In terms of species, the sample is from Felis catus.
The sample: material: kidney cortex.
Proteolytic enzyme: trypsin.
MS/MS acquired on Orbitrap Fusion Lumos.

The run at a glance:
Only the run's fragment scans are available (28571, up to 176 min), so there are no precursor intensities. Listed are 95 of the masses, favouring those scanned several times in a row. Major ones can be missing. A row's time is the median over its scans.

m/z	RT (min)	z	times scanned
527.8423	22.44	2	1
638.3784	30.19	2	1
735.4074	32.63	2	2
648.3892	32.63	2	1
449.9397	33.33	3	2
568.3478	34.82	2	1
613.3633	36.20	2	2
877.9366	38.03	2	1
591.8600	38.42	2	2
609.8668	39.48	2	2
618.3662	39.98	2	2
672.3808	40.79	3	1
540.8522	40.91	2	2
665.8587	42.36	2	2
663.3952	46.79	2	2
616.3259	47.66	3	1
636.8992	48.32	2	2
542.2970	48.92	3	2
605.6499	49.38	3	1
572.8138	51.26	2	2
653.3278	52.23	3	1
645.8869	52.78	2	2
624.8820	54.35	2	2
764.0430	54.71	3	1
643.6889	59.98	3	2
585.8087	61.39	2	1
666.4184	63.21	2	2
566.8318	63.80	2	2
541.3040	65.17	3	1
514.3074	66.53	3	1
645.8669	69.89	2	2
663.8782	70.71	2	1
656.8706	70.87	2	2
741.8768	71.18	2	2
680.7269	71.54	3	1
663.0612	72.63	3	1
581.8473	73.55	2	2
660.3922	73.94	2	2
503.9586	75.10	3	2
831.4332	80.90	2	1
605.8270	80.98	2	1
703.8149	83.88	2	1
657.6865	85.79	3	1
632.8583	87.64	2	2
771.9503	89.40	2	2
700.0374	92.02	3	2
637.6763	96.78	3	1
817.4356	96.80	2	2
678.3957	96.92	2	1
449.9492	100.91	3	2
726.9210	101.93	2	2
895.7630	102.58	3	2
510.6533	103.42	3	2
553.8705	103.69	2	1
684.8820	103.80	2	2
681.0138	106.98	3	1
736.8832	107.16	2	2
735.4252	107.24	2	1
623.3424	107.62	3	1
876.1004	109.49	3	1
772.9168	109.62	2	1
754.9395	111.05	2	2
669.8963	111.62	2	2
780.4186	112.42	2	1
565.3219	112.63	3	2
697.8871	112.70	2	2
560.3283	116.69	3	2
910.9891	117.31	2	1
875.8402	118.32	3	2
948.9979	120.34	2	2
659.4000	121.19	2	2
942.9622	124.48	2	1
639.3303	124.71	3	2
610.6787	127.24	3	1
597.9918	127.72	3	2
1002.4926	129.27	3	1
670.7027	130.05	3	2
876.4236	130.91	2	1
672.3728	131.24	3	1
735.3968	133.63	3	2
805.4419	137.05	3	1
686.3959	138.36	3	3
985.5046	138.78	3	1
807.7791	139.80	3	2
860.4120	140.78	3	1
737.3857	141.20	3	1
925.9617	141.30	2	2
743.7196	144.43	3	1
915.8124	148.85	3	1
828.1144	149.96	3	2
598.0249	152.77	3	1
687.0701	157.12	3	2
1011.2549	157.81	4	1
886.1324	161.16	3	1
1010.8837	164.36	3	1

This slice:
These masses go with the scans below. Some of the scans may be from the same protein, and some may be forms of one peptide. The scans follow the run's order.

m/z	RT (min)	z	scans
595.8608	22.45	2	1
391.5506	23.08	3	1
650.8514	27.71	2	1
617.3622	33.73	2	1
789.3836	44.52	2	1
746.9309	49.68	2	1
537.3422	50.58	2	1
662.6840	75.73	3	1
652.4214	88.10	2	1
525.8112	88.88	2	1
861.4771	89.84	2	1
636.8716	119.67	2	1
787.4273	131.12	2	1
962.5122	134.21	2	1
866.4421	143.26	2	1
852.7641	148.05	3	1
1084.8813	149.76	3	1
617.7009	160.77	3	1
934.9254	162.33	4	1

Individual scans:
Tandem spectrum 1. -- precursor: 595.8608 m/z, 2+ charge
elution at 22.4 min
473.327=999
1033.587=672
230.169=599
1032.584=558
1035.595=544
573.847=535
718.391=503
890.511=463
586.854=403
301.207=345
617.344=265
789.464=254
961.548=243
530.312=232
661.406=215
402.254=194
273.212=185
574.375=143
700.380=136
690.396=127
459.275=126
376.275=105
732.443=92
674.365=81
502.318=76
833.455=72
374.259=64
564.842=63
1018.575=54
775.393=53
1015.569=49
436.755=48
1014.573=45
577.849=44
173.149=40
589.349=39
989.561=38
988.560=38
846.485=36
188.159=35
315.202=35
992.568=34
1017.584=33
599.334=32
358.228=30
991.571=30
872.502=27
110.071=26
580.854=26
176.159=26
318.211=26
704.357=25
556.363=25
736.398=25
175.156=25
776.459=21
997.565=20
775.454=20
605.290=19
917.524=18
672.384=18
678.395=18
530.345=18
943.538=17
Possible peptides: {"[+229.1629]-ATGASTPK[+229.1629]": "very strong"}
Peak assignments:
473.327=999 [y2+]
1033.587=672 [unassigned]
230.169=599 [cleaved tag]
1032.584=558 [unassigned]
1035.595=544 [unassigned]
573.847=535 [unassigned]
718.391=503 [b6+]
890.511=463 [y7+]
586.854=403 [precursor-H2O++]
301.207=345 [b1+]
617.344=265 [b5+]
789.464=254 [y6+]
961.548=243 [unassigned]
530.312=232 [b4+]
661.406=215 [y4+]
402.254=194 [b2+]
273.212=185 [a1+]
574.375=143 [y3+]
700.380=136 [b6-H2O+]
690.396=127 [a6+]
459.275=126 [b3+]
376.275=105 [y1+]
732.443=92 [y5+]
674.365=81 [unassigned]
502.318=76 [a4+]
833.455=72 [unassigned]
374.259=64 [a2+]
564.842=63 [unassigned]
1018.575=54 [unassigned]
775.393=53 [unassigned]
1015.569=49 [unassigned]
436.755=48 [y7-H2O++]
1014.573=45 [unassigned]
577.849=44 [unassigned]
173.149=40 [unassigned]
589.349=39 [a5+]
989.561=38 [unassigned]
988.560=38 [unassigned]
846.485=36 [unassigned]
188.159=35 [unassigned]
315.202=35 [unassigned]
992.568=34 [unassigned]
1017.584=33 [unassigned]
599.334=32 [b5-H2O+]
358.228=30 [unassigned]
991.571=30 [unassigned]
872.502=27 [y7-H2O+]
110.071=26 [unassigned]
580.854=26 [unassigned]
176.159=26 [unassigned]
318.211=26 [unassigned]
704.357=25 [unassigned]
556.363=25 [y3-H2O+]
736.398=25 [unassigned]
175.156=25 [unassigned]
776.459=21 [unassigned]
997.565=20 [unassigned]
775.454=20 [unassigned]
605.290=19 [unassigned]
917.524=18 [unassigned]
672.384=18 [unassigned]
678.395=18 [unassigned]
530.345=18 [unassigned]
943.538=17 [unassigned]

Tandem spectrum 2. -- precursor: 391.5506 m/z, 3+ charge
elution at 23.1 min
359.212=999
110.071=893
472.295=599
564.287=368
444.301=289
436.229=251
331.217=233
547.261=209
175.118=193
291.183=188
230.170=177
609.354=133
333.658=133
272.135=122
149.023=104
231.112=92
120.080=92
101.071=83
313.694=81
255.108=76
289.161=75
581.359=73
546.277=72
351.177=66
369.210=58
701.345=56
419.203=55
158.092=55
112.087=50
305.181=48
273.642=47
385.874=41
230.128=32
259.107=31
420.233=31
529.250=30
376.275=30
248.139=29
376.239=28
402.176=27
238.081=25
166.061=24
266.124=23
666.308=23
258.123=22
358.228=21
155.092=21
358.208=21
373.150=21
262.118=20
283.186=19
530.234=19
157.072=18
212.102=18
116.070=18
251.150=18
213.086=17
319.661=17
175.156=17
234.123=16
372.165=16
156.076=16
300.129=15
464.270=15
Possible peptides: {"[+229.1629]-EIHQFNR": "very strong"}
Peak assignments:
359.212=999 [b1+]
110.071=893 [imm. H]
472.295=599 [b2+]
564.287=368 [y4+]
444.301=289 [a2+]
436.229=251 [y3+]
331.217=233 [a1+]
547.261=209 [y4-NH3+]
175.118=193 [y1+]
291.183=188 [unassigned]
230.170=177 [cleaved tag]
609.354=133 [b3+]
333.658=133 [unassigned]
272.135=122 [y2-NH3+]
149.023=104 [unassigned]
231.112=92 [unassigned]
120.080=92 [imm. F]
101.071=83 [imm. Q]
313.694=81 [unassigned]
255.108=76 [unassigned]
289.161=75 [y2+]
581.359=73 [a3+]
546.277=72 [y4-H2O+]
351.177=66 [y5++]
369.210=58 [b4++]
701.345=56 [y5+]
419.203=55 [y3-NH3+]
158.092=55 [y1-NH3+]
112.087=50 [imm. R-NH3]
305.181=48 [b3++]
273.642=47 [unassigned]
385.874=41 [precursor-NH3+++]
230.128=32 [unassigned]
259.107=31 [unassigned]
420.233=31 [unassigned]
529.250=30 [unassigned]
376.275=30 [unassigned]
248.139=29 [unassigned]
376.239=28 [unassigned]
402.176=27 [unassigned]
238.081=25 [unassigned]
166.061=24 [unassigned]
266.124=23 [internal HQ]
666.308=23 [unassigned]
258.123=22 [unassigned]
358.228=21 [unassigned]
155.092=21 [unassigned]
358.208=21 [unassigned]
373.150=21 [unassigned]
262.118=20 [internal FN]
283.186=19 [unassigned]
530.234=19 [unassigned]
157.072=18 [unassigned]
212.102=18 [unassigned]
116.070=18 [unassigned]
251.150=18 [internal IH]
213.086=17 [unassigned]
319.661=17 [unassigned]
175.156=17 [unassigned]
234.123=16 [internal FN-CO]
372.165=16 [unassigned]
156.076=16 [unassigned]
300.129=15 [unassigned]
464.270=15 [unassigned]

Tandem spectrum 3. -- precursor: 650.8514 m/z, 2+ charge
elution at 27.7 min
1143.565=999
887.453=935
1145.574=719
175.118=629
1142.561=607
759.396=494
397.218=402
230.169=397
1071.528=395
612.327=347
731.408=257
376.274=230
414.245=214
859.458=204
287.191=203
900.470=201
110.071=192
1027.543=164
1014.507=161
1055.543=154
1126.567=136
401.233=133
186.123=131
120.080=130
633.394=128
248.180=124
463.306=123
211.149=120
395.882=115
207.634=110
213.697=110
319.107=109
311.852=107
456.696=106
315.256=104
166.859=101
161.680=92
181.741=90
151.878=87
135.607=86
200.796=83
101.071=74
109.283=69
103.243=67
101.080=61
Possible peptides: {"[+229.1629]-GGGPGGFQPAAR": "very strong"}
Peak assignments:
1143.565=999 [unassigned]
887.453=935 [b8+]
1145.574=719 [unassigned]
175.118=629 [y1+]
1142.561=607 [unassigned]
759.396=494 [b7+]
397.218=402 [y4-NH3+]
230.169=397 [cleaved tag]
1071.528=395 [unassigned]
612.327=347 [b6+]
731.408=257 [unassigned]
376.274=230 [unassigned]
414.245=214 [y4+]
859.458=204 [a8+]
287.191=203 [b1+]
900.470=201 [y9+]
110.071=192 [unassigned]
1027.543=164 [a10+]
1014.507=161 [y11+]
1055.543=154 [b10+]
1126.567=136 [unassigned]
401.233=133 [b3+]
186.123=131 [unassigned]
120.080=130 [imm. F]
633.394=128 [unassigned]
248.180=124 [unassigned]
463.306=123 [unassigned]
211.149=120 [unassigned]
395.882=115 [unassigned]
207.634=110 [unassigned]
213.697=110 [unassigned]
319.107=109 [unassigned]
311.852=107 [unassigned]
456.696=106 [unassigned]
315.256=104 [unassigned]
166.859=101 [unassigned]
161.680=92 [unassigned]
181.741=90 [unassigned]
151.878=87 [unassigned]
135.607=86 [unassigned]
200.796=83 [unassigned]
101.071=74 [imm. Q]
109.283=69 [unassigned]
103.243=67 [unassigned]
101.080=61 [unassigned]

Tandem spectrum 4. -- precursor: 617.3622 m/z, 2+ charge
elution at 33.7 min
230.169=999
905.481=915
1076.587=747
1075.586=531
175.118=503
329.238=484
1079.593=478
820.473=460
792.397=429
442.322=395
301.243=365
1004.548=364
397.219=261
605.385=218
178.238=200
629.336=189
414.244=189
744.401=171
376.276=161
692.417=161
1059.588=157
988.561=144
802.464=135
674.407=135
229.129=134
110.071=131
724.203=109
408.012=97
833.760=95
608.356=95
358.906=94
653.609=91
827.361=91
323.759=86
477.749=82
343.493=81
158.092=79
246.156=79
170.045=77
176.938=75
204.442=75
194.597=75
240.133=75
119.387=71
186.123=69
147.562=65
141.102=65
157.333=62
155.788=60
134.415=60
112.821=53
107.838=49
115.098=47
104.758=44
Possible peptides: {"[+229.1629]-VIYSQPAAR": "very strong"}
Peak assignments:
230.169=999 [cleaved tag]
905.481=915 [y8+]
1076.587=747 [unassigned]
1075.586=531 [unassigned]
175.118=503 [y1+]
329.238=484 [b1+]
1079.593=478 [unassigned]
820.473=460 [b5+]
792.397=429 [y7+]
442.322=395 [b2+]
301.243=365 [a1+]
1004.548=364 [unassigned]
397.219=261 [y4-NH3+]
605.385=218 [b3+]
178.238=200 [unassigned]
629.336=189 [y6+]
414.244=189 [y4+]
744.401=171 [unassigned]
376.276=161 [unassigned]
692.417=161 [b4+]
1059.588=157 [unassigned]
988.561=144 [b7+]
802.464=135 [b5-H2O+]
674.407=135 [b4-H2O+]
229.129=134 [y2-NH3+]
110.071=131 [unassigned]
724.203=109 [unassigned]
408.012=97 [unassigned]
833.760=95 [unassigned]
608.356=95 [precursor-H2O++]
358.906=94 [unassigned]
653.609=91 [unassigned]
827.361=91 [unassigned]
323.759=86 [unassigned]
477.749=82 [unassigned]
343.493=81 [unassigned]
158.092=79 [y1-NH3+]
246.156=79 [y2+]
170.045=77 [unassigned]
176.938=75 [unassigned]
204.442=75 [unassigned]
194.597=75 [unassigned]
240.133=75 [internal PAA]
119.387=71 [unassigned]
186.123=69 [unassigned]
147.562=65 [unassigned]
141.102=65 [unassigned]
157.333=62 [unassigned]
155.788=60 [unassigned]
134.415=60 [unassigned]
112.821=53 [unassigned]
107.838=49 [unassigned]
115.098=47 [unassigned]
104.758=44 [unassigned]

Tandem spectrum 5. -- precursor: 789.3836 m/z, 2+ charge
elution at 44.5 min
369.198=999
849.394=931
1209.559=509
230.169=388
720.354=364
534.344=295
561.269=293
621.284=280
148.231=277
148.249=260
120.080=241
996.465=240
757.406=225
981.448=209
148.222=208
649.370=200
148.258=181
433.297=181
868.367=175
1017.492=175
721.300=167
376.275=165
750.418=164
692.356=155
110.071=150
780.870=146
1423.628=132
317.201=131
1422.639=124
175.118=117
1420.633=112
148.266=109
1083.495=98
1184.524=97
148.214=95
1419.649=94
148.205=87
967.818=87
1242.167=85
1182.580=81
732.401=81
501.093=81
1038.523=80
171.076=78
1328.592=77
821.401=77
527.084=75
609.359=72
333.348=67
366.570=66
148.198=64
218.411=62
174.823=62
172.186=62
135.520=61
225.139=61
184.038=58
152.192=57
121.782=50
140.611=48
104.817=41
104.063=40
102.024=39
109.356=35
Possible peptides: {"[+229.1629]-SEDC[+57.0215]FILDHGR": "very strong"}
Peak assignments:
369.198=999 [y3+]
849.394=931 [unassigned]
1209.559=509 [b8+]
230.169=388 [cleaved tag]
720.354=364 [unassigned]
534.344=295 [unassigned]
561.269=293 [b3+]
621.284=280 [unassigned]
148.231=277 [unassigned]
148.249=260 [unassigned]
120.080=241 [imm. F]
996.465=240 [unassigned]
757.406=225 [unassigned]
981.448=209 [b6+]
148.222=208 [unassigned]
649.370=200 [unassigned]
148.258=181 [unassigned]
433.297=181 [unassigned]
868.367=175 [b5+]
1017.492=175 [y8+]
721.300=167 [b4+]
376.275=165 [unassigned]
750.418=164 [unassigned]
692.356=155 [unassigned]
110.071=150 [imm. H]
780.870=146 [precursor-NH3++]
1423.628=132 [unassigned]
317.201=131 [b1+]
1422.639=124 [unassigned]
175.118=117 [y1+]
1420.633=112 [unassigned]
148.266=109 [unassigned]
1083.495=98 [unassigned]
1184.524=97 [unassigned]
148.214=95 [unassigned]
1419.649=94 [unassigned]
148.205=87 [unassigned]
967.818=87 [unassigned]
1242.167=85 [unassigned]
1182.580=81 [unassigned]
732.401=81 [unassigned]
501.093=81 [unassigned]
1038.523=80 [unassigned]
171.076=78 [unassigned]
1328.592=77 [unassigned]
821.401=77 [unassigned]
527.084=75 [unassigned]
609.359=72 [unassigned]
333.348=67 [unassigned]
366.570=66 [unassigned]
148.198=64 [unassigned]
218.411=62 [unassigned]
174.823=62 [unassigned]
172.186=62 [unassigned]
135.520=61 [unassigned]
225.139=61 [unassigned]
184.038=58 [unassigned]
152.192=57 [unassigned]
121.782=50 [unassigned]
140.611=48 [unassigned]
104.817=41 [unassigned]
104.063=40 [unassigned]
102.024=39 [unassigned]
109.356=35 [unassigned]

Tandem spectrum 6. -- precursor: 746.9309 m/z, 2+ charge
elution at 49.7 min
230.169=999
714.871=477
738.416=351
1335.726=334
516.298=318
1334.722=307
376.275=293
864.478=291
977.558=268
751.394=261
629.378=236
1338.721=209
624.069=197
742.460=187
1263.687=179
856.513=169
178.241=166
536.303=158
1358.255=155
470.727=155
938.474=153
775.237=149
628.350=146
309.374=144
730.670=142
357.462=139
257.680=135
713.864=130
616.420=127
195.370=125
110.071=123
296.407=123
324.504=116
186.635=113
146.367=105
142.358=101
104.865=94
Possible peptides: {"[+229.1629]-SAQLLNTC[+57.0215]K[+229.1629]": "very strong"}
Peak assignments:
230.169=999 [cleaved tag]
714.871=477 [unassigned]
738.416=351 [precursor-NH3++]
1335.726=334 [unassigned]
516.298=318 [b3+]
1334.722=307 [unassigned]
376.275=293 [y1+]
864.478=291 [y5+]
977.558=268 [y6+]
751.394=261 [y4+]
629.378=236 [b4+]
1338.721=209 [unassigned]
624.069=197 [unassigned]
742.460=187 [b5+]
1263.687=179 [unassigned]
856.513=169 [b6+]
178.241=166 [unassigned]
536.303=158 [y2+]
1358.255=155 [unassigned]
470.727=155 [unassigned]
938.474=153 [unassigned]
775.237=149 [unassigned]
628.350=146 [unassigned]
309.374=144 [unassigned]
730.670=142 [unassigned]
357.462=139 [unassigned]
257.680=135 [unassigned]
713.864=130 [unassigned]
616.420=127 [unassigned]
195.370=125 [unassigned]
110.071=123 [unassigned]
296.407=123 [unassigned]
324.504=116 [unassigned]
186.635=113 [unassigned]
146.367=105 [unassigned]
142.358=101 [unassigned]
104.865=94 [unassigned]

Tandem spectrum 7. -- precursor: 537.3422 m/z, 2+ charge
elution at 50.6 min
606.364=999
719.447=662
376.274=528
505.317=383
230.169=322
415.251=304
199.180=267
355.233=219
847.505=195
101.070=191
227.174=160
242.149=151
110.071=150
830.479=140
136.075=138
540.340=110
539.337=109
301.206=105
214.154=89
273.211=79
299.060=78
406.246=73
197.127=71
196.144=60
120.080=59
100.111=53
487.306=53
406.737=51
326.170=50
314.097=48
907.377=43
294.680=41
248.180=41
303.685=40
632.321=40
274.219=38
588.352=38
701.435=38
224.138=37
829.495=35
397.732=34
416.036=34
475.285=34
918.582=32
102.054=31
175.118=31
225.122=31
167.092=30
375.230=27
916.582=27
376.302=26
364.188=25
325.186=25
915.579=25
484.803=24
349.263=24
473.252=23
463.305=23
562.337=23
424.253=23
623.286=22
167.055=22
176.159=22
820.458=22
Possible peptides: {"LLQLTEK[+229.1629]": "very strong"}
Peak assignments:
606.364=999 [y3+]
719.447=662 [y4+]
376.274=528 [y1+]
505.317=383 [y2+]
230.169=322 [cleaved tag]
415.251=304 [y5-H2O++]
199.180=267 [a2+]
355.233=219 [b3+]
847.505=195 [y5+]
101.070=191 [imm. Q]
227.174=160 [b2+]
242.149=151 [internal LQ]
110.071=150 [unassigned]
830.479=140 [y5-NH3+]
136.075=138 [unassigned]
540.340=110 [unassigned]
539.337=109 [unassigned]
301.206=105 [unassigned]
214.154=89 [internal LQ-CO]
273.211=79 [unassigned]
299.060=78 [unassigned]
406.246=73 [unassigned]
197.127=71 [unassigned]
196.144=60 [unassigned]
120.080=59 [unassigned]
100.111=53 [unassigned]
487.306=53 [y2-H2O+]
406.737=51 [unassigned]
326.170=50 [unassigned]
314.097=48 [unassigned]
907.377=43 [unassigned]
294.680=41 [unassigned]
248.180=41 [unassigned]
303.685=40 [unassigned]
632.321=40 [unassigned]
274.219=38 [unassigned]
588.352=38 [y3-H2O+]
701.435=38 [y4-H2O+]
224.138=37 [unassigned]
829.495=35 [y5-H2O+]
397.732=34 [unassigned]
416.036=34 [unassigned]
475.285=34 [unassigned]
918.582=32 [unassigned]
102.054=31 [imm. E]
175.118=31 [unassigned]
225.122=31 [unassigned]
167.092=30 [unassigned]
375.230=27 [unassigned]
916.582=27 [unassigned]
376.302=26 [unassigned]
364.188=25 [unassigned]
325.186=25 [unassigned]
915.579=25 [unassigned]
484.803=24 [unassigned]
349.263=24 [unassigned]
473.252=23 [unassigned]
463.305=23 [unassigned]
562.337=23 [unassigned]
424.253=23 [y5++]
623.286=22 [unassigned]
167.055=22 [unassigned]
176.159=22 [unassigned]
820.458=22 [unassigned]

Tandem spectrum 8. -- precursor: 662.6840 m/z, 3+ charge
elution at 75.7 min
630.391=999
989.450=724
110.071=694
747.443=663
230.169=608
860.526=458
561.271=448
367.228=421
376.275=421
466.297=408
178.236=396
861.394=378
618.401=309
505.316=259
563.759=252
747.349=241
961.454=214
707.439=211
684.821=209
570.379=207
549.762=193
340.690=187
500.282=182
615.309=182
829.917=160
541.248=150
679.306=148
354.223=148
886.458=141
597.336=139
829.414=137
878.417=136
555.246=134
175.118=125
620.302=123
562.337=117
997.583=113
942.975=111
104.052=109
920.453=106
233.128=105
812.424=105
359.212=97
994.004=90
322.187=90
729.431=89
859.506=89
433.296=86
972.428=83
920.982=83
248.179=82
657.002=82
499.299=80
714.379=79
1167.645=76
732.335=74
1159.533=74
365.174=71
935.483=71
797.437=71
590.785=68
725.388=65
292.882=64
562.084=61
Possible peptides: {"[+229.1629]-ESDWNQHLELEK[+229.1629]": "very strong"}
Peak assignments:
630.391=999 [unassigned]
989.450=724 [b6+]
110.071=694 [imm. H]
747.443=663 [y4+]
230.169=608 [cleaved tag]
860.526=458 [y5+]
561.271=448 [b3+]
367.228=421 [unassigned]
376.275=421 [y1+]
466.297=408 [unassigned]
178.236=396 [unassigned]
861.394=378 [b5+]
618.401=309 [y3+]
505.316=259 [y2+]
563.759=252 [b7++]
747.349=241 [b4+]
961.454=214 [a6+]
707.439=211 [unassigned]
684.821=209 [b9++]
570.379=207 [unassigned]
549.762=193 [unassigned]
340.690=187 [unassigned]
500.282=182 [unassigned]
615.309=182 [unassigned]
829.917=160 [unassigned]
541.248=150 [unassigned]
679.306=148 [unassigned]
354.223=148 [unassigned]
886.458=141 [unassigned]
597.336=139 [unassigned]
829.414=137 [unassigned]
878.417=136 [unassigned]
555.246=134 [b7-NH3++]
175.118=125 [unassigned]
620.302=123 [b8++]
562.337=117 [unassigned]
997.583=113 [y6+]
942.975=111 [unassigned]
104.052=109 [unassigned]
920.453=106 [unassigned]
233.128=105 [unassigned]
812.424=105 [unassigned]
359.212=97 [b1+]
994.004=90 [unassigned]
322.187=90 [unassigned]
729.431=89 [y4-H2O+]
859.506=89 [unassigned]
433.296=86 [unassigned]
972.428=83 [b6-NH3+]
920.982=83 [unassigned]
248.179=82 [unassigned]
657.002=82 [precursor-NH3+++]
499.299=80 [y6++]
714.379=79 [unassigned]
1167.645=76 [unassigned]
732.335=74 [unassigned]
1159.533=74 [unassigned]
365.174=71 [unassigned]
935.483=71 [unassigned]
797.437=71 [unassigned]
590.785=68 [unassigned]
725.388=65 [unassigned]
292.882=64 [unassigned]
562.084=61 [unassigned]

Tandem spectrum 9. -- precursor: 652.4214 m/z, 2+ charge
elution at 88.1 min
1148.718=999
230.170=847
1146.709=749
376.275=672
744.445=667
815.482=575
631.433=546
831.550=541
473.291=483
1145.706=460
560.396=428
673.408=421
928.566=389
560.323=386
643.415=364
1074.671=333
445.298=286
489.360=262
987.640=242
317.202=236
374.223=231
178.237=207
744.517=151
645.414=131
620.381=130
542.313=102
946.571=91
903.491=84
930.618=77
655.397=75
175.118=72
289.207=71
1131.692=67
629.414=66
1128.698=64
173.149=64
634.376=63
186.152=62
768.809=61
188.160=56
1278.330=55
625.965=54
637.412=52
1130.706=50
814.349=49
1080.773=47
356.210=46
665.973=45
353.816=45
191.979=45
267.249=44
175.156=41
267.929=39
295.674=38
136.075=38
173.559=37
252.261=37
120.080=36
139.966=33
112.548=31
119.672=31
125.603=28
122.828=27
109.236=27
Possible peptides: {"[+229.1629]-SGVSLAALK[+229.1629]": "very strong"}
Peak assignments:
1148.718=999 [unassigned]
230.170=847 [cleaved tag]
1146.709=749 [unassigned]
376.275=672 [y1+]
744.445=667 [b6+]
815.482=575 [b7+]
631.433=546 [y4+]
831.550=541 [y6+]
473.291=483 [b3+]
1145.706=460 [unassigned]
560.396=428 [y3+]
673.408=421 [b5+]
928.566=389 [b8+]
560.323=386 [b4+]
643.415=364 [precursor-H2O++]
1074.671=333 [unassigned]
445.298=286 [a3+]
489.360=262 [y2+]
987.640=242 [y8+]
317.202=236 [b1+]
374.223=231 [b2+]
178.237=207 [unassigned]
744.517=151 [y5+]
645.414=131 [a5+]
620.381=130 [unassigned]
542.313=102 [b4-H2O+]
946.571=91 [unassigned]
903.491=84 [unassigned]
930.618=77 [y7+]
655.397=75 [b5-H2O+]
175.118=72 [unassigned]
289.207=71 [a1+]
1131.692=67 [unassigned]
629.414=66 [unassigned]
1128.698=64 [unassigned]
173.149=64 [unassigned]
634.376=63 [unassigned]
186.152=62 [unassigned]
768.809=61 [unassigned]
188.160=56 [unassigned]
1278.330=55 [unassigned]
625.965=54 [unassigned]
637.412=52 [unassigned]
1130.706=50 [unassigned]
814.349=49 [unassigned]
1080.773=47 [unassigned]
356.210=46 [b2-H2O+]
665.973=45 [unassigned]
353.816=45 [unassigned]
191.979=45 [unassigned]
267.249=44 [unassigned]
175.156=41 [unassigned]
267.929=39 [unassigned]
295.674=38 [unassigned]
136.075=38 [unassigned]
173.559=37 [unassigned]
252.261=37 [unassigned]
120.080=36 [unassigned]
139.966=33 [unassigned]
112.548=31 [unassigned]
119.672=31 [unassigned]
125.603=28 [unassigned]
122.828=27 [unassigned]
109.236=27 [unassigned]

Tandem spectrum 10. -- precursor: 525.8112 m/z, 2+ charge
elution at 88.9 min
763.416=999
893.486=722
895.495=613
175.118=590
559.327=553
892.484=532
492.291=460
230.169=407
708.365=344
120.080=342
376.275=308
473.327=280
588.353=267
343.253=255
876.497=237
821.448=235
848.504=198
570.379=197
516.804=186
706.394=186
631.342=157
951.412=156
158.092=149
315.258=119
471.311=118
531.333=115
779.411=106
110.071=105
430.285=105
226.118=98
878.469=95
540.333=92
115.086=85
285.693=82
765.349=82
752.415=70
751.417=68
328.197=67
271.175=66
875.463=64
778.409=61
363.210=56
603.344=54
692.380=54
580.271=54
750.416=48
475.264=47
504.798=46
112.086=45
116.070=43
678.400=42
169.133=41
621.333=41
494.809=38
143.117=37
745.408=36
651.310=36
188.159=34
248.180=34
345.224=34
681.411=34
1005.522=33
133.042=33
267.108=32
Possible peptides: {"[+229.1629]-LSEFGIR": "very strong"}
Peak assignments:
763.416=999 [b5+]
893.486=722 [unassigned]
895.495=613 [unassigned]
175.118=590 [y1+]
559.327=553 [b3+]
892.484=532 [unassigned]
492.291=460 [y4+]
230.169=407 [cleaved tag]
708.365=344 [y6+]
120.080=342 [imm. F]
376.275=308 [unassigned]
473.327=280 [unassigned]
588.353=267 [unassigned]
343.253=255 [b1+]
876.497=237 [b6+]
821.448=235 [unassigned]
848.504=198 [a6+]
570.379=197 [unassigned]
516.804=186 [precursor-H2O++]
706.394=186 [b4+]
631.342=157 [unassigned]
951.412=156 [unassigned]
158.092=149 [y1-NH3+]
315.258=119 [a1+]
471.311=118 [unassigned]
531.333=115 [a3+]
779.411=106 [unassigned]
110.071=105 [unassigned]
430.285=105 [b2+]
226.118=98 [unassigned]
878.469=95 [unassigned]
540.333=92 [unassigned]
115.086=85 [unassigned]
285.693=82 [unassigned]
765.349=82 [unassigned]
752.415=70 [unassigned]
751.417=68 [unassigned]
328.197=67 [y3-NH3+]
271.175=66 [y2-NH3+]
875.463=64 [unassigned]
778.409=61 [unassigned]
363.210=56 [unassigned]
603.344=54 [unassigned]
692.380=54 [unassigned]
580.271=54 [unassigned]
750.416=48 [unassigned]
475.264=47 [y4-NH3+]
504.798=46 [unassigned]
112.086=45 [imm. R-NH3]
116.070=43 [unassigned]
678.400=42 [a4+]
169.133=41 [unassigned]
621.333=41 [y5+]
494.809=38 [unassigned]
143.117=37 [unassigned]
745.408=36 [b5-H2O+]
651.310=36 [unassigned]
188.159=34 [unassigned]
248.180=34 [unassigned]
345.224=34 [y3+]
681.411=34 [unassigned]
1005.522=33 [unassigned]
133.042=33 [unassigned]
267.108=32 [unassigned]

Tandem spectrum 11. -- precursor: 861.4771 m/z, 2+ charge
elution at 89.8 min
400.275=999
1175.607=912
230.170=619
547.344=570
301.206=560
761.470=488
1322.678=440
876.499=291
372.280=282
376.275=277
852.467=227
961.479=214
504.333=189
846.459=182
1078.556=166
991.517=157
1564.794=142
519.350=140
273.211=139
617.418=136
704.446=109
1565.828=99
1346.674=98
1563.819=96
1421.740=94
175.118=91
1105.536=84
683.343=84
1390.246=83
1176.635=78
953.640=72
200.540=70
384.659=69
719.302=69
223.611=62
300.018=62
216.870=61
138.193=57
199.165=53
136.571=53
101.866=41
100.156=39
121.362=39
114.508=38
Possible peptides: {"[+229.1629]-AVFPSDDGSLQK[+229.1629]": "very strong"}
Peak assignments:
400.275=999 [b2+]
1175.607=912 [y9+]
230.170=619 [cleaved tag]
547.344=570 [b3+]
301.206=560 [b1+]
761.470=488 [y5+]
1322.678=440 [y10+]
876.499=291 [y6+]
372.280=282 [a2+]
376.275=277 [y1+]
852.467=227 [precursor-H2O++]
961.479=214 [b7+]
504.333=189 [y2+]
846.459=182 [b6+]
1078.556=166 [y8+]
991.517=157 [y7+]
1564.794=142 [unassigned]
519.350=140 [a3+]
273.211=139 [a1+]
617.418=136 [y3+]
704.446=109 [y4+]
1565.828=99 [unassigned]
1346.674=98 [b11+]
1563.819=96 [unassigned]
1421.740=94 [y11+]
175.118=91 [unassigned]
1105.536=84 [b9+]
683.343=84 [unassigned]
1390.246=83 [unassigned]
1176.635=78 [unassigned]
953.640=72 [unassigned]
200.540=70 [unassigned]
384.659=69 [unassigned]
719.302=69 [unassigned]
223.611=62 [unassigned]
300.018=62 [unassigned]
216.870=61 [unassigned]
138.193=57 [unassigned]
199.165=53 [unassigned]
136.571=53 [unassigned]
101.866=41 [unassigned]
100.156=39 [unassigned]
121.362=39 [unassigned]
114.508=38 [unassigned]

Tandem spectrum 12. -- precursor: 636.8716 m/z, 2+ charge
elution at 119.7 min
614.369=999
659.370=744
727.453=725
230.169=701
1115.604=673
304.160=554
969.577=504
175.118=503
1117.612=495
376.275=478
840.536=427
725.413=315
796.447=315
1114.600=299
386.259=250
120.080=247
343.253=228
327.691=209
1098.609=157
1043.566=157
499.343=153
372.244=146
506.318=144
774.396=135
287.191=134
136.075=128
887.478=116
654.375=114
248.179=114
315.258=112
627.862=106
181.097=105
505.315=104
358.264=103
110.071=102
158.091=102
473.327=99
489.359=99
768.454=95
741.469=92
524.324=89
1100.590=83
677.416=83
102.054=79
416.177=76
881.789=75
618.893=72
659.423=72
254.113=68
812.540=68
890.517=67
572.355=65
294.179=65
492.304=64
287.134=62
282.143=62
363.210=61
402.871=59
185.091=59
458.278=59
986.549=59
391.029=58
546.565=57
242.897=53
Possible peptides: {"[+229.1629]-GVIDLIEER": "very strong"}
Peak assignments:
614.369=999 [b4+]
659.370=744 [y5+]
727.453=725 [b5+]
230.169=701 [cleaved tag]
1115.604=673 [unassigned]
304.160=554 [y2+]
969.577=504 [b7+]
175.118=503 [y1+]
1117.612=495 [unassigned]
376.275=478 [unassigned]
840.536=427 [b6+]
725.413=315 [unassigned]
796.447=315 [unassigned]
1114.600=299 [unassigned]
386.259=250 [b2+]
120.080=247 [unassigned]
343.253=228 [unassigned]
327.691=209 [unassigned]
1098.609=157 [unassigned]
1043.566=157 [unassigned]
499.343=153 [b3+]
372.244=146 [unassigned]
506.318=144 [unassigned]
774.396=135 [y6+]
287.191=134 [b1+]
136.075=128 [unassigned]
887.478=116 [y7+]
654.375=114 [unassigned]
248.179=114 [unassigned]
315.258=112 [unassigned]
627.862=106 [precursor-H2O++]
181.097=105 [unassigned]
505.315=104 [unassigned]
358.264=103 [a2+]
110.071=102 [unassigned]
158.091=102 [y1-NH3+]
473.327=99 [unassigned]
489.359=99 [unassigned]
768.454=95 [unassigned]
741.469=92 [unassigned]
524.324=89 [unassigned]
1100.590=83 [unassigned]
677.416=83 [unassigned]
102.054=79 [imm. E]
416.177=76 [y3-NH3+]
881.789=75 [unassigned]
618.893=72 [unassigned]
659.423=72 [unassigned]
254.113=68 [unassigned]
812.540=68 [a6+]
890.517=67 [unassigned]
572.355=65 [unassigned]
294.179=65 [unassigned]
492.304=64 [unassigned]
287.134=62 [y2-NH3+]
282.143=62 [unassigned]
363.210=61 [unassigned]
402.871=59 [unassigned]
185.091=59 [unassigned]
458.278=59 [unassigned]
986.549=59 [y8+]
391.029=58 [unassigned]
546.565=57 [unassigned]
242.897=53 [unassigned]

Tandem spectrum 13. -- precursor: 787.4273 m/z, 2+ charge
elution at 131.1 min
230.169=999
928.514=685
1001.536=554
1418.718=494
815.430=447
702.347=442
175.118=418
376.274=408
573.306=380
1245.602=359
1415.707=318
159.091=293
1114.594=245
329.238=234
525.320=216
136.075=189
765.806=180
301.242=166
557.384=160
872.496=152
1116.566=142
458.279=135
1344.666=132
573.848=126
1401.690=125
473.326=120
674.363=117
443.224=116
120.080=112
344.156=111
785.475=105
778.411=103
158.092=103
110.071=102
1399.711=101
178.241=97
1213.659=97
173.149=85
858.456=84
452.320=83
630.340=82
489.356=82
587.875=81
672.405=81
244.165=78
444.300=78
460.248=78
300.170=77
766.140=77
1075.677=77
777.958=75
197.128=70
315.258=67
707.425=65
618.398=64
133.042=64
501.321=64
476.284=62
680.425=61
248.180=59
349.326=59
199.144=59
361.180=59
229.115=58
Possible peptides: {"[+229.1629]-VEDEILWVGER": "very strong"}
Peak assignments:
230.169=999 [cleaved tag]
928.514=685 [b6+]
1001.536=554 [y8+]
1418.718=494 [unassigned]
815.430=447 [b5+]
702.347=442 [b4+]
175.118=418 [y1+]
376.274=408 [unassigned]
573.306=380 [b3+]
1245.602=359 [y10+]
1415.707=318 [unassigned]
159.091=293 [imm. W]
1114.594=245 [b7+]
329.238=234 [b1+]
525.320=216 [unassigned]
136.075=189 [unassigned]
765.806=180 [unassigned]
301.242=166 [a1+]
557.384=160 [unassigned]
872.496=152 [y7+]
1116.566=142 [y9+]
458.279=135 [b2+]
1344.666=132 [unassigned]
573.848=126 [unassigned]
1401.690=125 [unassigned]
473.326=120 [unassigned]
674.363=117 [unassigned]
443.224=116 [y4-NH3+]
120.080=112 [unassigned]
344.156=111 [y3-NH3+]
785.475=105 [unassigned]
778.411=103 [precursor-H2O++]
158.092=103 [y1-NH3+]
110.071=102 [unassigned]
1399.711=101 [unassigned]
178.241=97 [unassigned]
1213.659=97 [b8+]
173.149=85 [unassigned]
858.456=84 [unassigned]
452.320=83 [unassigned]
630.340=82 [unassigned]
489.356=82 [unassigned]
587.875=81 [unassigned]
672.405=81 [unassigned]
244.165=78 [unassigned]
444.300=78 [unassigned]
460.248=78 [y4+]
300.170=77 [internal LW]
766.140=77 [unassigned]
1075.677=77 [unassigned]
777.958=75 [unassigned]
197.128=70 [unassigned]
315.258=67 [unassigned]
707.425=65 [unassigned]
618.398=64 [unassigned]
133.042=64 [unassigned]
501.321=64 [unassigned]
476.284=62 [unassigned]
680.425=61 [unassigned]
248.180=59 [unassigned]
349.326=59 [unassigned]
199.144=59 [unassigned]
361.180=59 [y3+]
229.115=58 [unassigned]

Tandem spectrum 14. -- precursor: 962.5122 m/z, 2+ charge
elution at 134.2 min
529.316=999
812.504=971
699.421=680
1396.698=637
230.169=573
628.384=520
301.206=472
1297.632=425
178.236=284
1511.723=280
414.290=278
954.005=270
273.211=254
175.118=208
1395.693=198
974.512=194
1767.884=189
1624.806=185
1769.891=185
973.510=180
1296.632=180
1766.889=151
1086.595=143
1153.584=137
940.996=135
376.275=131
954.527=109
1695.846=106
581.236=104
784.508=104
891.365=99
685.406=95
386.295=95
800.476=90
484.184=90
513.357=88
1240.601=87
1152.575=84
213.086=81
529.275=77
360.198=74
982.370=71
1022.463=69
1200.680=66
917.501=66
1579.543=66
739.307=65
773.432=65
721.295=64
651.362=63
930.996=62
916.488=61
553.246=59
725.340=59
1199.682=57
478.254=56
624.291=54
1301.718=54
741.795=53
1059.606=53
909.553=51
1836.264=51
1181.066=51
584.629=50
Possible peptides: {"[+229.1629]-ALDVGSGSGILTAC[+57.0215]FAR": "very strong"}
Peak assignments:
529.316=999 [b3+]
812.504=971 [unassigned]
699.421=680 [unassigned]
1396.698=637 [unassigned]
230.169=573 [cleaved tag]
628.384=520 [b4+]
301.206=472 [b1+]
1297.632=425 [unassigned]
178.236=284 [unassigned]
1511.723=280 [unassigned]
414.290=278 [b2+]
954.005=270 [precursor-NH3++]
273.211=254 [a1+]
175.118=208 [y1+]
1395.693=198 [y14+]
974.512=194 [b9+ isotope]
1767.884=189 [unassigned]
1624.806=185 [unassigned]
1769.891=185 [unassigned]
973.510=180 [b9+]
1296.632=180 [y13+]
1766.889=151 [unassigned]
1086.595=143 [b10+]
1153.584=137 [unassigned]
940.996=135 [unassigned]
376.275=131 [unassigned]
954.527=109 [unassigned]
1695.846=106 [unassigned]
581.236=104 [unassigned]
784.508=104 [unassigned]
891.365=99 [unassigned]
685.406=95 [b5+]
386.295=95 [a2+]
800.476=90 [unassigned]
484.184=90 [unassigned]
513.357=88 [unassigned]
1240.601=87 [unassigned]
1152.575=84 [y11+]
213.086=81 [unassigned]
529.275=77 [unassigned]
360.198=74 [unassigned]
982.370=71 [unassigned]
1022.463=69 [unassigned]
1200.680=66 [b11+ isotope]
917.501=66 [unassigned]
1579.543=66 [unassigned]
739.307=65 [unassigned]
773.432=65 [unassigned]
721.295=64 [unassigned]
651.362=63 [unassigned]
930.996=62 [unassigned]
916.488=61 [b8+]
553.246=59 [y4+]
725.340=59 [y6+]
1199.682=57 [b11+]
478.254=56 [unassigned]
624.291=54 [y5+]
1301.718=54 [unassigned]
741.795=53 [unassigned]
1059.606=53 [unassigned]
909.553=51 [unassigned]
1836.264=51 [unassigned]
1181.066=51 [unassigned]
584.629=50 [unassigned]

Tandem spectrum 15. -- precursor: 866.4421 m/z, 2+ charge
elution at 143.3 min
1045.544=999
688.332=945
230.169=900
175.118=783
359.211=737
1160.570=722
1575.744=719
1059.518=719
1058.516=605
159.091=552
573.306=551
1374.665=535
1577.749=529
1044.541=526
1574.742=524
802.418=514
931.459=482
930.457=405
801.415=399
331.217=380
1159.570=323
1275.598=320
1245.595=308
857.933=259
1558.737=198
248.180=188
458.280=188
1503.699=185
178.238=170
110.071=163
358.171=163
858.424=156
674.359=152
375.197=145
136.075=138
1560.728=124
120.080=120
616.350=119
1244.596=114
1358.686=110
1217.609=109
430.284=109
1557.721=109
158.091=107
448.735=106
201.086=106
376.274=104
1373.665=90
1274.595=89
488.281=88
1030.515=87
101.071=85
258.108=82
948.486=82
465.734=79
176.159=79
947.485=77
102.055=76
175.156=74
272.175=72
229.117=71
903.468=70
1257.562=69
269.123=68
Possible peptides: {"[+229.1629]-EVDDLEQWIAER": "very strong"}
Peak assignments:
1045.544=999 [unassigned]
688.332=945 [b4+]
230.169=900 [cleaved tag]
175.118=783 [y1+]
359.211=737 [b1+]
1160.570=722 [unassigned]
1575.744=719 [unassigned]
1059.518=719 [b7+ isotope]
1058.516=605 [b7+]
159.091=552 [imm. W]
573.306=551 [b3+]
1374.665=535 [unassigned]
1577.749=529 [unassigned]
1044.541=526 [y8+]
1574.742=524 [unassigned]
802.418=514 [y6+]
931.459=482 [y7+]
930.457=405 [b6+]
801.415=399 [b5+]
331.217=380 [a1+]
1159.570=323 [y9+]
1275.598=320 [unassigned]
1245.595=308 [unassigned]
857.933=259 [unassigned]
1558.737=198 [unassigned]
248.180=188 [unassigned]
458.280=188 [b2+]
1503.699=185 [unassigned]
178.238=170 [unassigned]
110.071=163 [unassigned]
358.171=163 [y3-NH3+]
858.424=156 [unassigned]
674.359=152 [y5+]
375.197=145 [y3+]
136.075=138 [unassigned]
1560.728=124 [unassigned]
120.080=120 [unassigned]
616.350=119 [unassigned]
1244.596=114 [b8+]
1358.686=110 [unassigned]
1217.609=109 [unassigned]
430.284=109 [a2+]
1557.721=109 [unassigned]
158.091=107 [y1-NH3+]
448.735=106 [unassigned]
201.086=106 [internal AE]
376.274=104 [unassigned]
1373.665=90 [y11+]
1274.595=89 [y10+]
488.281=88 [y4+]
1030.515=87 [a7+]
101.071=85 [imm. Q]
258.108=82 [internal EQ]
948.486=82 [unassigned]
465.734=79 [unassigned]
176.159=79 [unassigned]
947.485=77 [unassigned]
102.055=76 [imm. E]
175.156=74 [unassigned]
272.175=72 [unassigned]
229.117=71 [internal DL]
903.468=70 [unassigned]
1257.562=69 [y10-NH3+]
269.123=68 [unassigned]

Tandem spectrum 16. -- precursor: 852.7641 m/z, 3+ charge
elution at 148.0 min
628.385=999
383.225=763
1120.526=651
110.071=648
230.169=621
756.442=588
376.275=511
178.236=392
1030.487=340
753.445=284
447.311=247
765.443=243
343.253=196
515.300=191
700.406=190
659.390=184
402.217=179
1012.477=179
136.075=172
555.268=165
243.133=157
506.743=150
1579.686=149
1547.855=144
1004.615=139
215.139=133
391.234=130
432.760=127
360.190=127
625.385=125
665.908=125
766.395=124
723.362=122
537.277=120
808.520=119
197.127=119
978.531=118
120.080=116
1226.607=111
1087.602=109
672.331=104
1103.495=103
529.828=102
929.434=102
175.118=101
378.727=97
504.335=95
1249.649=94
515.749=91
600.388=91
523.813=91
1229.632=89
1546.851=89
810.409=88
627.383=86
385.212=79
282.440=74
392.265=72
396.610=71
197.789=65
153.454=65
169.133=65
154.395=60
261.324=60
Possible peptides: {"[+229.1629]-GDILHVISQEDPNWWQAYR": "very strong"}
Peak assignments:
628.385=999 [b4+]
383.225=763 [b5++]
1120.526=651 [y8+]
110.071=648 [imm. H]
230.169=621 [cleaved tag]
756.442=588 [unassigned]
376.275=511 [unassigned]
178.236=392 [unassigned]
1030.487=340 [unassigned]
753.445=284 [unassigned]
447.311=247 [unassigned]
765.443=243 [b5+]
343.253=196 [unassigned]
515.300=191 [b3+]
700.406=190 [unassigned]
659.390=184 [unassigned]
402.217=179 [b2+]
1012.477=179 [unassigned]
136.075=172 [imm. Y]
555.268=165 [unassigned]
243.133=157 [unassigned]
506.743=150 [unassigned]
1579.686=149 [y12+]
1547.855=144 [unassigned]
1004.615=139 [unassigned]
215.139=133 [unassigned]
391.234=130 [unassigned]
432.760=127 [b6++]
360.190=127 [unassigned]
625.385=125 [unassigned]
665.908=125 [unassigned]
766.395=124 [unassigned]
723.362=122 [y5+]
537.277=120 [y4+]
808.520=119 [unassigned]
197.127=119 [unassigned]
978.531=118 [unassigned]
120.080=116 [unassigned]
1226.607=111 [unassigned]
1087.602=109 [unassigned]
672.331=104 [unassigned]
1103.495=103 [y8-NH3+]
529.828=102 [unassigned]
929.434=102 [unassigned]
175.118=101 [y1+]
378.727=97 [unassigned]
504.335=95 [unassigned]
1249.649=94 [unassigned]
515.749=91 [unassigned]
600.388=91 [a4+]
523.813=91 [b8-H2O++]
1229.632=89 [unassigned]
1546.851=89 [unassigned]
810.409=88 [unassigned]
627.383=86 [unassigned]
385.212=79 [unassigned]
282.440=74 [unassigned]
392.265=72 [unassigned]
396.610=71 [unassigned]
197.789=65 [unassigned]
153.454=65 [unassigned]
169.133=65 [unassigned]
154.395=60 [unassigned]
261.324=60 [unassigned]

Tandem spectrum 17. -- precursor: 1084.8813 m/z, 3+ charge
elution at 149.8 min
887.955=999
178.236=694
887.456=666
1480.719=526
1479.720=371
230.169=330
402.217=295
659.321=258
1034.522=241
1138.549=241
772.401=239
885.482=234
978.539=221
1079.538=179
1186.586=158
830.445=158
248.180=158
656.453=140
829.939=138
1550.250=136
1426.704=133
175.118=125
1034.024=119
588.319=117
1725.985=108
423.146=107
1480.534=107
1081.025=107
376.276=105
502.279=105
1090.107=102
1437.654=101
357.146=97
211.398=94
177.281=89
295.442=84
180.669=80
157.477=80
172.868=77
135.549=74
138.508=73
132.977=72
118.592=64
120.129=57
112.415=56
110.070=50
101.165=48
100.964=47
Possible peptides: {"[+229.1629]-GDGAELIWDK[+229.1629]DDPSAMDFVTSAANLR": "strong"}
Peak assignments:
887.955=999 [b12++ isotope]
178.236=694 [unassigned]
887.456=666 [b12++]
1480.719=526 [y14+ isotope]
1479.720=371 [y14+]
230.169=330 [cleaved tag]
402.217=295 [b2+]
659.321=258 [b5+]
1034.522=241 [y17++ isotope]
1138.549=241 [unassigned]
772.401=239 [b6+]
885.482=234 [b7+]
978.539=221 [y9+]
1079.538=179 [unassigned]
1186.586=158 [b9+]
830.445=158 [b11++ isotope]
248.180=158 [unassigned]
656.453=140 [unassigned]
829.939=138 [b11++]
1550.250=136 [unassigned]
1426.704=133 [unassigned]
175.118=125 [y1+]
1034.024=119 [y17++]
588.319=117 [internal DK[+229.1629]D]
1725.985=108 [unassigned]
423.146=107 [unassigned]
1480.534=107 [unassigned]
1081.025=107 [unassigned]
376.276=105 [unassigned]
502.279=105 [unassigned]
1090.107=102 [unassigned]
1437.654=101 [unassigned]
357.146=97 [unassigned]
211.398=94 [unassigned]
177.281=89 [unassigned]
295.442=84 [unassigned]
180.669=80 [unassigned]
157.477=80 [unassigned]
172.868=77 [unassigned]
135.549=74 [unassigned]
138.508=73 [unassigned]
132.977=72 [unassigned]
118.592=64 [unassigned]
120.129=57 [unassigned]
112.415=56 [unassigned]
110.070=50 [unassigned]
101.165=48 [unassigned]
100.964=47 [unassigned]

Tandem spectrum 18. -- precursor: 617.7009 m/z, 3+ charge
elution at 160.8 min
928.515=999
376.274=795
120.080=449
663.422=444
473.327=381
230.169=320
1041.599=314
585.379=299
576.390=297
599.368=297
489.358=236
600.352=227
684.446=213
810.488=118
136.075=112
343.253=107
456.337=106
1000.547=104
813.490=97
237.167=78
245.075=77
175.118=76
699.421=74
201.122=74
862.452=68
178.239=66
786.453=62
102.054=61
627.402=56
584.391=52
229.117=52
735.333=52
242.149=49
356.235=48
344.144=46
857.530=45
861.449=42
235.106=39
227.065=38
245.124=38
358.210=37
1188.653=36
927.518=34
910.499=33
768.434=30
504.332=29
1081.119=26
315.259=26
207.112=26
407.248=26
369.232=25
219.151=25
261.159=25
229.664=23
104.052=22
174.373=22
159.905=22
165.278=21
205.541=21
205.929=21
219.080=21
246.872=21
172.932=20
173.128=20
Possible peptides: {"[+229.1629]-ILEVEDLFSSLK[+229.1629]": "very strong"}
Peak assignments:
928.515=999 [b6+]
376.274=795 [y1+]
120.080=449 [imm. F]
663.422=444 [y4+]
473.327=381 [unassigned]
230.169=320 [cleaved tag]
1041.599=314 [b7+]
585.379=299 [b3+]
576.390=297 [y3+]
599.368=297 [unassigned]
489.358=236 [y2+]
600.352=227 [unassigned]
684.446=213 [b4+]
810.488=118 [y5+]
136.075=112 [unassigned]
343.253=107 [b1+]
456.337=106 [b2+]
1000.547=104 [unassigned]
813.490=97 [b5+]
237.167=78 [unassigned]
245.075=77 [internal ED]
175.118=76 [unassigned]
699.421=74 [unassigned]
201.122=74 [internal SL]
862.452=68 [unassigned]
178.239=66 [unassigned]
786.453=62 [unassigned]
102.054=61 [imm. E]
627.402=56 [unassigned]
584.391=52 [unassigned]
229.117=52 [internal EV]
735.333=52 [unassigned]
242.149=49 [unassigned]
356.235=48 [unassigned]
344.144=46 [internal VED]
857.530=45 [unassigned]
861.449=42 [unassigned]
235.106=39 [internal FS]
227.065=38 [internal ED-H2O]
245.124=38 [unassigned]
358.210=37 [unassigned]
1188.653=36 [unassigned]
927.518=34 [unassigned]
910.499=33 [b6-H2O+]
768.434=30 [unassigned]
504.332=29 [unassigned]
1081.119=26 [unassigned]
315.259=26 [a1+]
207.112=26 [internal FS-CO]
407.248=26 [unassigned]
369.232=25 [unassigned]
219.151=25 [unassigned]
261.159=25 [internal LF]
229.664=23 [unassigned]
104.052=22 [unassigned]
174.373=22 [unassigned]
159.905=22 [unassigned]
165.278=21 [unassigned]
205.541=21 [unassigned]
205.929=21 [unassigned]
219.080=21 [unassigned]
246.872=21 [unassigned]
172.932=20 [unassigned]
173.128=20 [internal SL-CO]

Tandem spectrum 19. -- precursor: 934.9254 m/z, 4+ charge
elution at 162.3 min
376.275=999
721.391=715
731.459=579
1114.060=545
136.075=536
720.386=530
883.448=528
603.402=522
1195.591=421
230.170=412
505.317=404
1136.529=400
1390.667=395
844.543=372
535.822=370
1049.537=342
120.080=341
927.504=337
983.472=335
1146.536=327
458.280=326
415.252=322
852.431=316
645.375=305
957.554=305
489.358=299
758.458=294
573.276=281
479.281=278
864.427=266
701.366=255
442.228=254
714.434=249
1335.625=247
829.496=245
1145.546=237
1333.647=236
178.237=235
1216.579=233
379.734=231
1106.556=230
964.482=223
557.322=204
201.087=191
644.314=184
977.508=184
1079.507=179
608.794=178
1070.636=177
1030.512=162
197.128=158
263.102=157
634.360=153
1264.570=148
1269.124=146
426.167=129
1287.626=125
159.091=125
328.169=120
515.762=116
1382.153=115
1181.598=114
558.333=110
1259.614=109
Possible peptides: {"[+229.1629]-AQQYYFDAAEAEAWMSEQELYMMSEEK[+229.1629]": "very strong"}
Peak assignments:
376.275=999 [y1+]
721.391=715 [y4+]
731.459=579 [unassigned]
1114.060=545 [unassigned]
136.075=536 [imm. Y]
720.386=530 [b4+]
883.448=528 [b5+]
603.402=522 [unassigned]
1195.591=421 [unassigned]
230.170=412 [cleaved tag]
505.317=404 [y2+]
1136.529=400 [unassigned]
1390.667=395 [unassigned]
844.543=372 [unassigned]
535.822=370 [unassigned]
1049.537=342 [unassigned]
120.080=341 [imm. F]
927.504=337 [unassigned]
983.472=335 [y6+]
1146.536=327 [y7+]
458.280=326 [unassigned]
415.252=322 [unassigned]
852.431=316 [y5+]
645.375=305 [unassigned]
957.554=305 [unassigned]
489.358=299 [unassigned]
758.458=294 [unassigned]
573.276=281 [unassigned]
479.281=278 [unassigned]
864.427=266 [unassigned]
701.366=255 [unassigned]
442.228=254 [unassigned]
714.434=249 [unassigned]
1335.625=247 [unassigned]
829.496=245 [unassigned]
1145.546=237 [b7+]
1333.647=236 [unassigned]
178.237=235 [unassigned]
1216.579=233 [b8+]
379.734=231 [unassigned]
1106.556=230 [unassigned]
964.482=223 [unassigned]
557.322=204 [b3+]
201.087=191 [unassigned]
644.314=184 [unassigned]
977.508=184 [unassigned]
1079.507=179 [unassigned]
608.794=178 [unassigned]
1070.636=177 [unassigned]
1030.512=162 [b6+]
197.128=158 [unassigned]
263.102=157 [unassigned]
634.360=153 [y3+]
1264.570=148 [unassigned]
1269.124=146 [unassigned]
426.167=129 [internal YFD]
1287.626=125 [b9+]
159.091=125 [imm. W]
328.169=120 [unassigned]
515.762=116 [unassigned]
1382.153=115 [unassigned]
1181.598=114 [unassigned]
558.333=110 [unassigned]
1259.614=109 [y8+]

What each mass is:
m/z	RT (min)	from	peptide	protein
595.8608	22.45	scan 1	[+229.1629]-ATGASTPK[+229.1629]	H1-4
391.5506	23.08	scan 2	[+229.1629]-EIHQFNR	SPTBN1
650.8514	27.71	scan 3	[+229.1629]-GGGPGGFQPAAR	PURB
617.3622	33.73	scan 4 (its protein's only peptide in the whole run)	[+229.1629]-VIYSQPAAR	F11R (rests on one peptide)
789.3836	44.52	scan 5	[+229.1629]-SEDC[+57.0215]FILDHGR	GSN
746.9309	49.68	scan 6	[+229.1629]-SAQLLNTC[+57.0215]K[+229.1629]	DARS2
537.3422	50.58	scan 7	LLQLTEK[+229.1629]	SPTBN1
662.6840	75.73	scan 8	[+229.1629]-ESDWNQHLELEK[+229.1629]	BIN1
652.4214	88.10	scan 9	[+229.1629]-SGVSLAALK[+229.1629]	H1-4
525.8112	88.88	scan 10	[+229.1629]-LSEFGIR	UBA2
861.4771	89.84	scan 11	[+229.1629]-AVFPSDDGSLQK[+229.1629]	HEBP1
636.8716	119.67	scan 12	[+229.1629]-GVIDLIEER	GFM1
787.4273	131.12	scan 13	[+229.1629]-VEDEILWVGER	SPTBN1
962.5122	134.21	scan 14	[+229.1629]-ALDVGSGSGILTAC[+57.0215]FAR	PCMT1
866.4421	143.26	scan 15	[+229.1629]-EVDDLEQWIAER	SPTBN1
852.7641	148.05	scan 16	[+229.1629]-GDILHVISQEDPNWWQAYR	PALS1
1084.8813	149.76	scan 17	[+229.1629]-GDGAELIWDK[+229.1629]DDPSAMDFVTSAANLR	UBA2
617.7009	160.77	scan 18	[+229.1629]-ILEVEDLFSSLK[+229.1629]	PALS1
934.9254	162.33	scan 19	[+229.1629]-AQQYYFDAAEAEAWMSEQELYMMSEEK[+229.1629]	SPTBN1

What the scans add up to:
- Scans 1 and 9: 2 peptides of H15 domain-containing protein (H1-4, A0ABI7XXE7). These scans cover residues 55-63 and 141-148 of its 218 residues.
- Scans 2, 7, 13, 15 and 19: 5 peptides of Spectrin beta chain (SPTBN1, A0ABI7VRP5). These scans cover residues 1473-1479, 1481-1491, 1581-1607, 1693-1704 and 1979-1985 of its 2351 residues.
- Scans 10 and 17: 2 peptides of SUMO-activating enzyme subunit 2 (UBA2, A0ABI7XL37). These scans cover residues 337-362 and 506-512 of its 640 residues.
- Scans 16 and 18: 2 peptides of Protein PALS1 (PALS1, A0ABI8AA53). These scans cover residues 121-132 and 376-394 of its 675 residues.